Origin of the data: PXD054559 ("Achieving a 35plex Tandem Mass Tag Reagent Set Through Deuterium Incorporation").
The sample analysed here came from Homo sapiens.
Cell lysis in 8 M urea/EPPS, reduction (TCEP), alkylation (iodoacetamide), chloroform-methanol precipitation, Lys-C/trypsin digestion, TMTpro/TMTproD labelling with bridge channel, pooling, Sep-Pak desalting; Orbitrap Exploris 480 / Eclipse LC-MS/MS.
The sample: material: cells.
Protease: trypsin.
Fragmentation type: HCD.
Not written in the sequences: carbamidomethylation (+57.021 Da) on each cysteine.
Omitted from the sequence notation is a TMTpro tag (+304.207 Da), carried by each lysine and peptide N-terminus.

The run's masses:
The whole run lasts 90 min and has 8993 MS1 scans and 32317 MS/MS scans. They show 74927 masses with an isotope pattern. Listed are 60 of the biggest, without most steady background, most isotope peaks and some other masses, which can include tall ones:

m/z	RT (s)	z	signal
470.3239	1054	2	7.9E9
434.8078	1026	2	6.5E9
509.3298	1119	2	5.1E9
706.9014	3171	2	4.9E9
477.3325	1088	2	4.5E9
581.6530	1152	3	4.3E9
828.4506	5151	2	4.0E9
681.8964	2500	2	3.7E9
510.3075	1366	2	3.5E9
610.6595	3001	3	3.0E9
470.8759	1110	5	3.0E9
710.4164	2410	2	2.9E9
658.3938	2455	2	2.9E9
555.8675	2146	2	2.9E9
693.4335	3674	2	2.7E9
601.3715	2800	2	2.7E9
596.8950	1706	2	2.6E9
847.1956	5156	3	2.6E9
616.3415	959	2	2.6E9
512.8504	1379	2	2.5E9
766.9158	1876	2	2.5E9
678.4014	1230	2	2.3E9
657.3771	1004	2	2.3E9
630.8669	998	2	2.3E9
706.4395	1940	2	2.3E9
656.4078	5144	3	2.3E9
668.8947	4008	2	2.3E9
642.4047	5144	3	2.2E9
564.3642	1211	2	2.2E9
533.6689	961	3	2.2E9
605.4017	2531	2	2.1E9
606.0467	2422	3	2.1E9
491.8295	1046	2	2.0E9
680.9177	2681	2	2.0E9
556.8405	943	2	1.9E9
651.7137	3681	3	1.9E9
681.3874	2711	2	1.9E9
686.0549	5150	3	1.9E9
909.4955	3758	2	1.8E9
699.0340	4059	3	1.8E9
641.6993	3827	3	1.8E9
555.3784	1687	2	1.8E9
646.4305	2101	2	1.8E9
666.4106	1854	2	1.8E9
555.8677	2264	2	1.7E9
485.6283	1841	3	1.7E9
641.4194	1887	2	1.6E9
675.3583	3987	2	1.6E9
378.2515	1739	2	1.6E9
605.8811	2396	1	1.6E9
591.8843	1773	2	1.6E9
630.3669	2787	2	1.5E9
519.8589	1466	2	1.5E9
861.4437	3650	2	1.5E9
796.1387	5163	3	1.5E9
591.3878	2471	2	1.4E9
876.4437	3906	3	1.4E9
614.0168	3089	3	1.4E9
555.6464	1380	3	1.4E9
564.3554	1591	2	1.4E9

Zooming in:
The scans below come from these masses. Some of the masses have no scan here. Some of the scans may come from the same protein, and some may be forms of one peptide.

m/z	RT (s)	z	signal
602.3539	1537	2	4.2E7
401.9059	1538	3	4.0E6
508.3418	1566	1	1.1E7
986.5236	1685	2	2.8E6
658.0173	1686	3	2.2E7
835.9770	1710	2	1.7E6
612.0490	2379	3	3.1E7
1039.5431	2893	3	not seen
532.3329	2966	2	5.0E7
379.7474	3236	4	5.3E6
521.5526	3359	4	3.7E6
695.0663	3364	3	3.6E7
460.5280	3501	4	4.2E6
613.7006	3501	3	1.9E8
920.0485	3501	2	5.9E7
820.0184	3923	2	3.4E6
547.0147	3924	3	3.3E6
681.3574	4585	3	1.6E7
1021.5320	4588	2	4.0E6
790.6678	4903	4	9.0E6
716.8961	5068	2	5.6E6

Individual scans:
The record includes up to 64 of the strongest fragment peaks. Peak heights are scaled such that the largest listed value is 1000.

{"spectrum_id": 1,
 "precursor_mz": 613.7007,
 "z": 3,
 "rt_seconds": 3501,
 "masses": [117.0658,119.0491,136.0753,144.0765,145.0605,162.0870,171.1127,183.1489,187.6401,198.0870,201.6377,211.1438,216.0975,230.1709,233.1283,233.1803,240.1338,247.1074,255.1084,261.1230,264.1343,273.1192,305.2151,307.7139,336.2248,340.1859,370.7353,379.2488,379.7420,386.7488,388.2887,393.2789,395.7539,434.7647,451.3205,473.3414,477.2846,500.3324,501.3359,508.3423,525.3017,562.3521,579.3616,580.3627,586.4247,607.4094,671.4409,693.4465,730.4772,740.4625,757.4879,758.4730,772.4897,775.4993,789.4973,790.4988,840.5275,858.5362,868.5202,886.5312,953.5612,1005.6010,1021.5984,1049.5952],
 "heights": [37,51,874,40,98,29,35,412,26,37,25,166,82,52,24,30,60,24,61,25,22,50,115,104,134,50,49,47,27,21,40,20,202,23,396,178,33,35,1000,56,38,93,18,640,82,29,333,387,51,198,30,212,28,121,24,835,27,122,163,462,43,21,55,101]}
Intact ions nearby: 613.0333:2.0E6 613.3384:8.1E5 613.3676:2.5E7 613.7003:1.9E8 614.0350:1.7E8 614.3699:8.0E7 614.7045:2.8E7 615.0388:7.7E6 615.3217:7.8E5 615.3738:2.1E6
Interpreted peaks:
451.3205  y1
580.3627  y2
693.4465  y3
790.4988  y4
395.7539  y4^2
953.5612  y5
477.2846  y5^2
501.3359  b2
671.4409  b4
758.4730  b5
886.5312  b6
1049.5952  b7
562.3521  y2-H2O
772.4897  y4-H2O
386.7488  y4-H2O^2
740.4625  b5-H2O
868.5202  b6-H2O
473.3414  a2
586.4247  a3
730.4772  a5
858.5362  a6
1021.5984  a7
117.0658  int GS-CO
145.0605  int GS
171.1127  int IG
183.1489  int PL-CO
198.0870  int SQ-H2O
211.1438  int PL
216.0975  int SQ
233.1283  int YP-CO
255.1084  int GSQ-H2O
261.1230  int YP
273.1192  int GSQ
340.1859  int PLE
136.0753  imm. Y
305.2151  cleaved tag
Leading candidate: PVIGSQYPLEK
Probability correct: 99%

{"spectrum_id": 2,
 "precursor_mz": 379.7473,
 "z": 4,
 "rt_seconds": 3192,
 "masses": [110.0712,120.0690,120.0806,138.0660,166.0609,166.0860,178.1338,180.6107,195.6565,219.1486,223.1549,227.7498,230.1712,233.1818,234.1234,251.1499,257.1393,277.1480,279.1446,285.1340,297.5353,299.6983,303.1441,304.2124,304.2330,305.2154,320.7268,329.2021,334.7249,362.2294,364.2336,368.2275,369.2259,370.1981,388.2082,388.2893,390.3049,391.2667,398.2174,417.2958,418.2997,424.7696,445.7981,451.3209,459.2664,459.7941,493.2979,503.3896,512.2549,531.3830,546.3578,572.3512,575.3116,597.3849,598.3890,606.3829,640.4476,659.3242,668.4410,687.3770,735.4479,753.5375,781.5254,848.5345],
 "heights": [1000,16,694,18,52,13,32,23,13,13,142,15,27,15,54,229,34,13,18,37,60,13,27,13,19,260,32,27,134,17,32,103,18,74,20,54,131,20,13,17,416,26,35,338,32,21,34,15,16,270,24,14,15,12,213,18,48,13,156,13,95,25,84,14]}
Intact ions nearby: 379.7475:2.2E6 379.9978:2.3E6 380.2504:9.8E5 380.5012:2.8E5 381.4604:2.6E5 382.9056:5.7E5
Interpreted peaks:
451.3209  y1
598.3890  y2
299.6983  y2^2
735.4479  y3
368.2275  y3^2
848.5345  y4
424.7696  y4^2
493.2979  y5^2
329.2021  y5^3
418.2997  b1
531.3830  b2
668.4410  b3
334.7249  b3^2
781.5254  b4
391.2667  b4^2
459.7941  b5^2
390.3049  a1
503.3896  a2
640.4476  a3
223.1549  int LH-CO
251.1499  int LH
257.1393  int HF-CO
285.1340  int HF
364.2336  int LHL
388.2082  int HLH
398.2174  int LHF
110.0712  imm. H
120.0806  imm. F
305.2154  cleaved tag
Leading candidate: LLHLHFK
Probability correct: 99%

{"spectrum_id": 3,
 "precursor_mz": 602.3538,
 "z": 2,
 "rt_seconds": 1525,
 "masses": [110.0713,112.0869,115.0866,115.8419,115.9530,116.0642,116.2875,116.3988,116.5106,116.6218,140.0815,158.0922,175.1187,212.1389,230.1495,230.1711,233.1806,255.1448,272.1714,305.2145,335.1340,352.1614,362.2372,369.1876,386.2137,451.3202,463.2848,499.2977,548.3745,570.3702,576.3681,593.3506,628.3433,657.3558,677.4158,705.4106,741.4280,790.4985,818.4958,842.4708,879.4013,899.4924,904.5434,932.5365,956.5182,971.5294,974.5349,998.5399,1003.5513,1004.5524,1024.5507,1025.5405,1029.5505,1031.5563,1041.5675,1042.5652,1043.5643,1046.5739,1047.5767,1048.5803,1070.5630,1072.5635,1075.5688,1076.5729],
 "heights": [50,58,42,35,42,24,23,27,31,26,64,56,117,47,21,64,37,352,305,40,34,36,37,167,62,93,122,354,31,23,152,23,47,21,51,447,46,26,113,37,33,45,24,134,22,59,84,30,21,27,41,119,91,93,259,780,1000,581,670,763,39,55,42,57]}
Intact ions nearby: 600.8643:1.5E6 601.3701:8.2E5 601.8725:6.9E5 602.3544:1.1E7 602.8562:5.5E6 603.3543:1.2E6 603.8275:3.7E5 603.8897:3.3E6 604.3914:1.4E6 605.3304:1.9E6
Interpreted peaks:
175.1187  y1
272.1714  y2
386.2137  y3
499.2977  y4
628.3433  y5
741.4280  y6
842.4708  y7
362.2372  b1
463.2848  b2
576.3681  b3
705.4106  b4
818.4958  b5
932.5365  b6
158.0922  y1-NH3
255.1448  y2-NH3
369.1876  y3-NH3
548.3745  a3
677.4158  a4
790.4985  a5
904.5434  a6
593.3506  prec-H2O^2
112.0869  imm. R-NH3
305.2145  cleaved tag
Leading candidate: GTIEINPR
Probability correct: 99%

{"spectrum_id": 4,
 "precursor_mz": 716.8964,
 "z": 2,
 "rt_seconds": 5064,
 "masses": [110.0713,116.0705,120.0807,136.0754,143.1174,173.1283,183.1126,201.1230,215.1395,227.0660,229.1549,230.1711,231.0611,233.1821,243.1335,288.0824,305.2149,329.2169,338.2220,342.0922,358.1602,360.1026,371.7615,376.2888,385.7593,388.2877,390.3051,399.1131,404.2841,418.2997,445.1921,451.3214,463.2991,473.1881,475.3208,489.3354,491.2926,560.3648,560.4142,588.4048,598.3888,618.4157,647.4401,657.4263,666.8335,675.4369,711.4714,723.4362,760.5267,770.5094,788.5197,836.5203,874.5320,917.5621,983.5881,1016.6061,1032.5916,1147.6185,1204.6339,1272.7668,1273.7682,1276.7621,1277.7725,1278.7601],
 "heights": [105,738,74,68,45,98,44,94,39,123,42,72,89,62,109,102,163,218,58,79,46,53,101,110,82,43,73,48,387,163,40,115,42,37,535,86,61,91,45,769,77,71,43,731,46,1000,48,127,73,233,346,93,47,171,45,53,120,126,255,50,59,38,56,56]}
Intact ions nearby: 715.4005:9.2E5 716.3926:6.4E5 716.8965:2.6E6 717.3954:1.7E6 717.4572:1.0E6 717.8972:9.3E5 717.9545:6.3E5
Interpreted peaks:
116.0705  y1
229.1549  y2
404.2841  b1
475.3208  b2
588.4048  b3
675.4369  b4
788.5197  b5
917.5621  b6
1032.5916  b7
1147.6185  b8
1204.6339  b9
657.4263  b4-H2O
770.5094  b5-H2O
376.2888  a1
560.4142  a3
647.4401  a4
760.5267  a5
173.1283  int LS-CO
183.1126  int LS-H2O
201.1230  int LS
215.1395  int LE-CO
231.0611  int DD
243.1335  int LE
288.0824  int DDG
342.0922  int EDD-H2O
358.1602  int LED
360.1026  int EDD
445.1921  int SLED
473.1881  int LEDD
305.2149  cleaved tag
Leading candidate: VALSLEDDGLP
Probability correct: 99%
Likely co-fragmented peptide: IAAYLFK/2 at m/z 717.45, with y1 451.3214, b2 489.3354, y2 598.3888, y3 711.4714, b4 723.4362, b5 836.5203, y4 874.5320, b6 983.5881, y6 1016.6061

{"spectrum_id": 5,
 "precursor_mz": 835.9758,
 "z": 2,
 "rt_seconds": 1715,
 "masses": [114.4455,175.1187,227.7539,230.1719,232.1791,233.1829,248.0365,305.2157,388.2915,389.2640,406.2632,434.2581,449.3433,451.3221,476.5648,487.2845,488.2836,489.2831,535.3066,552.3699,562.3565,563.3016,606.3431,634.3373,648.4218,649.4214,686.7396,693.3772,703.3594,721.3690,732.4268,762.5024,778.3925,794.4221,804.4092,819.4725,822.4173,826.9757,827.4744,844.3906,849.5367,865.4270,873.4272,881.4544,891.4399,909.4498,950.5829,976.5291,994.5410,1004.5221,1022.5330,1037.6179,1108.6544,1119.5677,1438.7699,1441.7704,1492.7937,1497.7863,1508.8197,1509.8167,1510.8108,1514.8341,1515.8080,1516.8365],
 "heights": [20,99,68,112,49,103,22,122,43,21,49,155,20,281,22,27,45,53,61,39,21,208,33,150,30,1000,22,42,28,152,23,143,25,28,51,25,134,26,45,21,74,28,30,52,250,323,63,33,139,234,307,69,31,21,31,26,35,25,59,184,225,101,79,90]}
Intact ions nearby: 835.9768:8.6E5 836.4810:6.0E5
Interpreted peaks:
451.3221  y1
552.3699  y2
649.4214  y3
762.5024  y4
849.5367  y5
950.5829  y6
1037.6179  y7
1108.6544  y8
434.2581  b1
563.3016  b2
634.3373  b3
721.3690  b4
822.4173  b5
909.4498  b6
1022.5330  b7
703.3594  b4-H2O
804.4092  b5-H2O
891.4399  b6-H2O
1004.5221  b7-H2O
406.2632  a1
535.3066  a2
606.3431  a3
693.3772  a4
794.4221  a5
881.4544  a6
994.5410  a7
826.9757  prec-H2O^2
305.2157  cleaved tag
827.4744  prec-H2O^2 isotope
Leading candidate: EEASTSLPTK
Probability correct: 99%

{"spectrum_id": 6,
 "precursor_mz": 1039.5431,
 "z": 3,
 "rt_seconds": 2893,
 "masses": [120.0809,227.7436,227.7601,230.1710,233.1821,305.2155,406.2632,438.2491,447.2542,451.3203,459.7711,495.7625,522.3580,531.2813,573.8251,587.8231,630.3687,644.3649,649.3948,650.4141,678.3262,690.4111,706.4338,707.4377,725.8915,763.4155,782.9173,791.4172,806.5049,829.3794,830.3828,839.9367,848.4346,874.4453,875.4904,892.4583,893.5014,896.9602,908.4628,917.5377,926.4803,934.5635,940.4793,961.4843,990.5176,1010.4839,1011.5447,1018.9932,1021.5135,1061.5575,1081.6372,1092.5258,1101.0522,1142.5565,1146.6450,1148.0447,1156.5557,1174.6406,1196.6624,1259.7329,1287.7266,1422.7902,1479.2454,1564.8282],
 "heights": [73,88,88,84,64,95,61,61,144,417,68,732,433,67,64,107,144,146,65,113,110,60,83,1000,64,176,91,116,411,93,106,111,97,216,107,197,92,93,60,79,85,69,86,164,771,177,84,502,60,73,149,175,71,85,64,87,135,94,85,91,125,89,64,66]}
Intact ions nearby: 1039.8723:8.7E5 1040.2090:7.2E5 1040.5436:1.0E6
Interpreted peaks:
451.3203  y1
522.3580  y2
650.4141  y3
707.4377  y4
806.5049  y5
934.5635  y6
1081.6372  y7
1196.6624  y8
406.2632  b1
649.3948  b3
875.4904  b5
438.2491  b5^2
690.4111  y4-NH3
917.5377  y6-NH3
120.0809  imm. F
305.2155  cleaved tag
Leading candidate: TSRPENAIIYNNNEDFQVGQAK
Probability correct: 99%

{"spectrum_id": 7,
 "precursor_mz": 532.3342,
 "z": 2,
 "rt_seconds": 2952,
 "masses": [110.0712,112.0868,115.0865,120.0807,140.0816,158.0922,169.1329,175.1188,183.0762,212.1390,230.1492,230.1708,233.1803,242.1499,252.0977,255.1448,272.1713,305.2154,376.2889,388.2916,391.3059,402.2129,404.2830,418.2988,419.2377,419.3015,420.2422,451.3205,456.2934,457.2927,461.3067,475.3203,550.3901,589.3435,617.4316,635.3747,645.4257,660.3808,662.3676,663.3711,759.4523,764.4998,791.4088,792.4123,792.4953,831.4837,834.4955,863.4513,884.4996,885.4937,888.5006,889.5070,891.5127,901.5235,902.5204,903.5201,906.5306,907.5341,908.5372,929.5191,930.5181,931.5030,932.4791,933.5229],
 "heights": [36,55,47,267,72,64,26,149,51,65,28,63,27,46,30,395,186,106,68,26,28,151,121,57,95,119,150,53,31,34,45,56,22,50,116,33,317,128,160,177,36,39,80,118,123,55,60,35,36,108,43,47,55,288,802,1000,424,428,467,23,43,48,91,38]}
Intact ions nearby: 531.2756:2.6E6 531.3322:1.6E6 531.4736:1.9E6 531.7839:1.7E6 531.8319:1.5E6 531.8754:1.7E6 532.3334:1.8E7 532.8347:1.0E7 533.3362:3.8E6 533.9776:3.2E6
Interpreted peaks:
175.1188  y1
272.1713  y2
419.2377  y3
589.3435  y5
660.3808  y6
404.2830  b1
475.3203  b2
645.4257  b4
792.4953  b5
158.0922  y1-NH3
255.1448  y2-NH3
402.2129  y3-NH3
376.2889  a1
617.4316  a4
764.4998  a5
242.1499  int AGI
112.0868  imm. R-NH3
120.0807  imm. F
305.2154  cleaved tag
Leading candidate: VAGIFPR
Probability correct: 95%

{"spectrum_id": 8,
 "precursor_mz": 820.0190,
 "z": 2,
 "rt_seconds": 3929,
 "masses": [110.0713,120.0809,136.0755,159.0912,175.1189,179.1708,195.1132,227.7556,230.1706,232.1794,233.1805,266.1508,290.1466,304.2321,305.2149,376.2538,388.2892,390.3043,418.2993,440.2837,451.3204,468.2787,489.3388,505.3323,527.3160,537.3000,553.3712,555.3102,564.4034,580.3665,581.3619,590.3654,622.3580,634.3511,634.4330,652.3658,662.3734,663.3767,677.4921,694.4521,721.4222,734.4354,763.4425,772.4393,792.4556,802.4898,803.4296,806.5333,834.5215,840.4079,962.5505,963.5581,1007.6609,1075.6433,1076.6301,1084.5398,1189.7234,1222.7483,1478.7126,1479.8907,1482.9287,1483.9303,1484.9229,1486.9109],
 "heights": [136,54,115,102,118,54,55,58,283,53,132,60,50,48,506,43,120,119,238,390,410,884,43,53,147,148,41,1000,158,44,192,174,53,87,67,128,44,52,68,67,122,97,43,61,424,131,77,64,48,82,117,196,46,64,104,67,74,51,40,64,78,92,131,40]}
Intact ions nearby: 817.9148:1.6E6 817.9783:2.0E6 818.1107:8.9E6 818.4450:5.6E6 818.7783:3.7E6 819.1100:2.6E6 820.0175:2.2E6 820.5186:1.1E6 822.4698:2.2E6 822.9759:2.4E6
Interpreted peaks:
451.3204  y1
564.4034  y2
677.4921  y3
806.5333  y4
418.2993  b1
505.3323  b2
734.4354  b4
962.5505  b6
1075.6433  b7
390.3043  a1
305.2149  cleaved tag
Leading candidate: ISQTVEILK
Probability correct: 99%

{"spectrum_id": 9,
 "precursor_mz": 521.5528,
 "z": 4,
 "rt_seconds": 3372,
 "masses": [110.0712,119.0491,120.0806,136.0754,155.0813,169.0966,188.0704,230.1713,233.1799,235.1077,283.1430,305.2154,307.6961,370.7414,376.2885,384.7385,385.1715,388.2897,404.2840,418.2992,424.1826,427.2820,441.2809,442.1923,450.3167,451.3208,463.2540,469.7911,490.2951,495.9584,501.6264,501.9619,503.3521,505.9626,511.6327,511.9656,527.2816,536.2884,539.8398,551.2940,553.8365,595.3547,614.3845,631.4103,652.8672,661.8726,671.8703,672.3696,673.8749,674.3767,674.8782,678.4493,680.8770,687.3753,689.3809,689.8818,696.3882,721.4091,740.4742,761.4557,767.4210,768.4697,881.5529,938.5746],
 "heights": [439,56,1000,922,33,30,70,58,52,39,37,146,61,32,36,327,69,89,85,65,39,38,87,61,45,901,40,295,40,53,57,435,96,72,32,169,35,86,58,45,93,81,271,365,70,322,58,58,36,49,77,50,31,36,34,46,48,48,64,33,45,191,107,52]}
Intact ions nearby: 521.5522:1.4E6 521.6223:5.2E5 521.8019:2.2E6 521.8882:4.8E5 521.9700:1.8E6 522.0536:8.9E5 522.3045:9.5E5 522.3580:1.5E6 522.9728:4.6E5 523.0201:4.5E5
Interpreted peaks:
451.3208  y1
614.3845  y2
307.6961  y2^2
761.4557  y3
404.2840  b1
503.3521  b2
631.4103  b3
768.4697  b4
384.7385  b4^2
881.5529  b5
441.2809  b5^2
938.5746  b6
469.7911  b6^2
553.8365  b8^2
661.8726  b10^2
595.3547  b9-H2O^2
652.8672  b10-H2O^2
376.2885  a1
740.4742  a4
155.0813  int GP
169.0966  int PA
385.1715  int PATD
110.0712  imm. H
120.0806  imm. F
136.0754  imm. Y
305.2154  cleaved tag
Leading candidate: VVQHLGPATDFYK
Probability correct: 99%

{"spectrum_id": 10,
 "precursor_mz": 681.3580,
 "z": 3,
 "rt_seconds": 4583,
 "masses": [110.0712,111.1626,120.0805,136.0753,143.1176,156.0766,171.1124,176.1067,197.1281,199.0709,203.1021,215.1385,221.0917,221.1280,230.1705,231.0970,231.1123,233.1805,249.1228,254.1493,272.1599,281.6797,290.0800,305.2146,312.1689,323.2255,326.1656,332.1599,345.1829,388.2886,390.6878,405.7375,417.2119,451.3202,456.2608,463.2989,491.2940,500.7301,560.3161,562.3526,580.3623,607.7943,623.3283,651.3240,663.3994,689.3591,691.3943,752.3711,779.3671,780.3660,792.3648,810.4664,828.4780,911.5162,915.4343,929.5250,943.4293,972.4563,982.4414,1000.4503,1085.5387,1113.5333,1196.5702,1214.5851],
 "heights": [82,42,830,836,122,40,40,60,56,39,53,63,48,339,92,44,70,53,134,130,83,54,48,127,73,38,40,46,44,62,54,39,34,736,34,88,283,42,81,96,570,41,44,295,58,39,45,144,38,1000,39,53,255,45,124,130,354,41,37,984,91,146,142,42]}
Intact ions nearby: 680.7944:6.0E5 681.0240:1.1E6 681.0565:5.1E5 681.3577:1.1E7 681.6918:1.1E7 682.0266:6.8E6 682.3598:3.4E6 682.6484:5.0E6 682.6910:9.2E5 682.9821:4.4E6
Interpreted peaks:
451.3202  y1
580.3623  y2
828.4780  y4
929.5250  y5
491.2940  b1
651.3240  b2
780.3660  b3
943.4293  b4
1000.4503  b5
1113.5333  b6
1214.5851  b7
562.3526  y2-H2O
281.6797  y2-H2O^2
663.3994  y3-H2O
810.4664  y4-H2O
405.7375  y4-H2O^2
911.5162  y5-H2O
456.2608  y5-H2O^2
982.4414  b5-H2O
1196.5702  b7-H2O
463.2989  a1
623.3283  a2
752.3711  a3
915.4343  a4
972.4563  a5
1085.5387  a6
143.1176  int GL-CO
171.1124  int GL
197.1281  int LT-H2O
203.1021  int TE-CO
215.1385  int LT
221.0917  int YG
221.1280  int TF-CO
231.0970  int TE
231.1123  int TF-H2O
249.1228  int TF
254.1493  int GLT-H2O
272.1599  int GLT
290.0800  int CE
120.0805  imm. F
136.0753  imm. Y
305.2146  cleaved tag
Leading candidate: WCEYGLTFTEK
Probability correct: 99%

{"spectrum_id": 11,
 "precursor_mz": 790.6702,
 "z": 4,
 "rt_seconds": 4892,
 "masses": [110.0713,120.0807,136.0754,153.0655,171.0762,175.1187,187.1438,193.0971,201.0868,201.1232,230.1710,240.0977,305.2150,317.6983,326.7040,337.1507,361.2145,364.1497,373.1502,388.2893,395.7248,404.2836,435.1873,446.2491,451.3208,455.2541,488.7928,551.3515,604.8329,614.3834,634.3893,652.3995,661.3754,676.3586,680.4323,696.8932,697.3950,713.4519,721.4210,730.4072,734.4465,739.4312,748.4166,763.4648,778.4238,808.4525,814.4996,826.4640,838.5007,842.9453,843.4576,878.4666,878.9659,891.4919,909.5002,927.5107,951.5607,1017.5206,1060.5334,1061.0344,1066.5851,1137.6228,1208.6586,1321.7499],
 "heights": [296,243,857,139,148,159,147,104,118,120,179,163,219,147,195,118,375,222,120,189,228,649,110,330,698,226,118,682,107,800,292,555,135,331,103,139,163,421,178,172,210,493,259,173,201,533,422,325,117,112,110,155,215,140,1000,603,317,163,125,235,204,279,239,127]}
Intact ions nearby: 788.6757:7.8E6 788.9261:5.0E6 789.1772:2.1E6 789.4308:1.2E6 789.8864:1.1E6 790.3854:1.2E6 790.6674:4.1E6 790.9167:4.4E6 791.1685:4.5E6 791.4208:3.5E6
Interpreted peaks:
451.3208  y1
614.3834  y2
713.4519  y3
814.4996  y4
951.5607  y5
1066.5851  y6
1137.6228  y7
1208.6586  y8
604.8329  y8^2
1321.7499  y9
661.3754  y9^2
696.8932  y10^2
778.4238  y11^2
842.9453  y12^2
878.4666  y13^2
1060.5334  y17^2
404.2836  b1
551.3515  b2
652.3995  b3
739.4312  b4
826.4640  b5
927.5107  b6
634.3893  b3-H2O
721.4210  b4-H2O
808.4525  b5-H2O
909.5002  b6-H2O
201.0868  int AE
201.1232  int IS
364.1497  int YAE
435.1873  int AEYA
110.0713  imm. H
120.0807  imm. F
136.0754  imm. Y
305.2150  cleaved tag
697.3950  y10^2 isotope
878.9659  y13^2 isotope
1061.0344  y17^2 isotope
Leading candidate: VFTSSTISGGYAEYALAADHTVYK
Probability correct: 99%

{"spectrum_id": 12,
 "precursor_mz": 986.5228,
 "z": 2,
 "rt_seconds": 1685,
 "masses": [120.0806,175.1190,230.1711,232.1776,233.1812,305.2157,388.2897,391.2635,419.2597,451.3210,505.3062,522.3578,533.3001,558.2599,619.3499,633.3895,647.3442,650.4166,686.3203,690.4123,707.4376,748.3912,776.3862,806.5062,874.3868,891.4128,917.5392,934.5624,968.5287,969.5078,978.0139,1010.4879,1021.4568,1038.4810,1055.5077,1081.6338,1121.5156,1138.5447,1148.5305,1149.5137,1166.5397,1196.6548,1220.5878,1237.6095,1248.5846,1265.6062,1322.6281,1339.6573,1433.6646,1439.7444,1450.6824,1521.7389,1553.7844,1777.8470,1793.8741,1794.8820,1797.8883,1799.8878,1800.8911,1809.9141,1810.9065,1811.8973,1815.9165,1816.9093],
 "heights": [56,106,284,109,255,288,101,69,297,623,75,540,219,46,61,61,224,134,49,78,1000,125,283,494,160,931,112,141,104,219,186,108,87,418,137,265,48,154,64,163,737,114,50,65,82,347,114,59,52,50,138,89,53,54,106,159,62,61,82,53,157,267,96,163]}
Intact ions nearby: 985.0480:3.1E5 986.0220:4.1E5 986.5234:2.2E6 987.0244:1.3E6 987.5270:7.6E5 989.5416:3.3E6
Compared with scan 6, this peptide measures about 1144.58 Da lighter. Shared peaks include that scan's y1, y2, y3, y4, y5, y6, y7 and y8.
Interpreted peaks:
451.3210  y1
522.3578  y2
650.4166  y3
707.4376  y4
806.5062  y5
934.5624  y6
1081.6338  y7
1196.6548  y8
1439.7444  y10
1553.7844  y11
419.2597  b1
533.3001  b2
647.3442  b3
776.3862  b4
891.4128  b5
1038.4810  b6
1166.5397  b7
1265.6062  b8
1322.6281  b9
1450.6824  b10
1521.7389  b11
633.3895  y3-NH3
690.4123  y4-NH3
917.5392  y6-NH3
874.3868  b5-NH3
1021.4568  b6-NH3
1148.5305  b7-H2O
1149.5137  b7-NH3
1248.5846  b8-NH3
1433.6646  b10-NH3
391.2635  a1
505.3062  a2
619.3499  a3
748.3912  a4
1010.4879  a6
1138.5447  a7
1237.6095  a8
978.0139  prec-NH3^2
120.0806  imm. F
305.2157  cleaved tag
Leading candidate: NNNEDFQVGQAK
Probability correct: 99%

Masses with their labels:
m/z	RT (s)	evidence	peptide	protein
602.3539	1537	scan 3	GTIEINPR	CRYZ
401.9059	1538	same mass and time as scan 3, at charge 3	GTIEINPR	CRYZ
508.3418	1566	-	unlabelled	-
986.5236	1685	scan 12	NNNEDFQVGQAK	TKT
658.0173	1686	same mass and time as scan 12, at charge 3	NNNEDFQVGQAK	TKT
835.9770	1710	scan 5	EEASTSLPTK	CLPTM1
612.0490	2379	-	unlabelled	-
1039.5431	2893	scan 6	TSRPENAIIYNNNEDFQVGQAK	TKT
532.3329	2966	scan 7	VAGIFPR	CLPTM1
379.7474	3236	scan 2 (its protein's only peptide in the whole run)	LLHLHFK	CENPX (rests on one peptide)
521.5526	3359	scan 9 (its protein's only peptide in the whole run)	VVQHLGPATDFYK	SEC24B (rests on one peptide)
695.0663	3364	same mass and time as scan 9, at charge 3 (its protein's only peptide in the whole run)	VVQHLGPATDFYK	SEC24B (rests on one peptide)
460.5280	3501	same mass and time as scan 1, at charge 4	PVIGSQYPLEK	CRYZ
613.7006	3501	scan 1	PVIGSQYPLEK	CRYZ
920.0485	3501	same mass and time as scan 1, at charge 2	PVIGSQYPLEK	CRYZ
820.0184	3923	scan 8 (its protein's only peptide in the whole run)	ISQTVEILK	SEPTIN5 (rests on one peptide)
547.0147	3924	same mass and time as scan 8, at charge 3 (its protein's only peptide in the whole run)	ISQTVEILK	SEPTIN5 (rests on one peptide)
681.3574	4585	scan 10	WCEYGLTFTEK	VDAC2
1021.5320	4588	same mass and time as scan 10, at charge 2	WCEYGLTFTEK	VDAC2
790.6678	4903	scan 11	VFTSSTISGGYAEYALAADHTVYK	CRYZ
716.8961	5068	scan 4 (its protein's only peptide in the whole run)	VALSLEDDGLP	LRP8 (rests on one peptide)

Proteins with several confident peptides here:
- Scans 1, 3 and 11: 3 peptides of Quinone oxidoreductase (CRYZ, Q08257). These scans cover residues 93-116, 250-257 and 297-307 of its 329 residues.
- Scans 5 and 7: 2 peptides of Putative lipid scramblase CLPTM1 (CLPTM1, O96005). These scans cover residues 448-454 and 635-644 of its 669 residues.
- Scans 6 and 12: 2 peptides of Transketolase (TKT, P29401). These scans cover residues 472-493 of its 623 residues.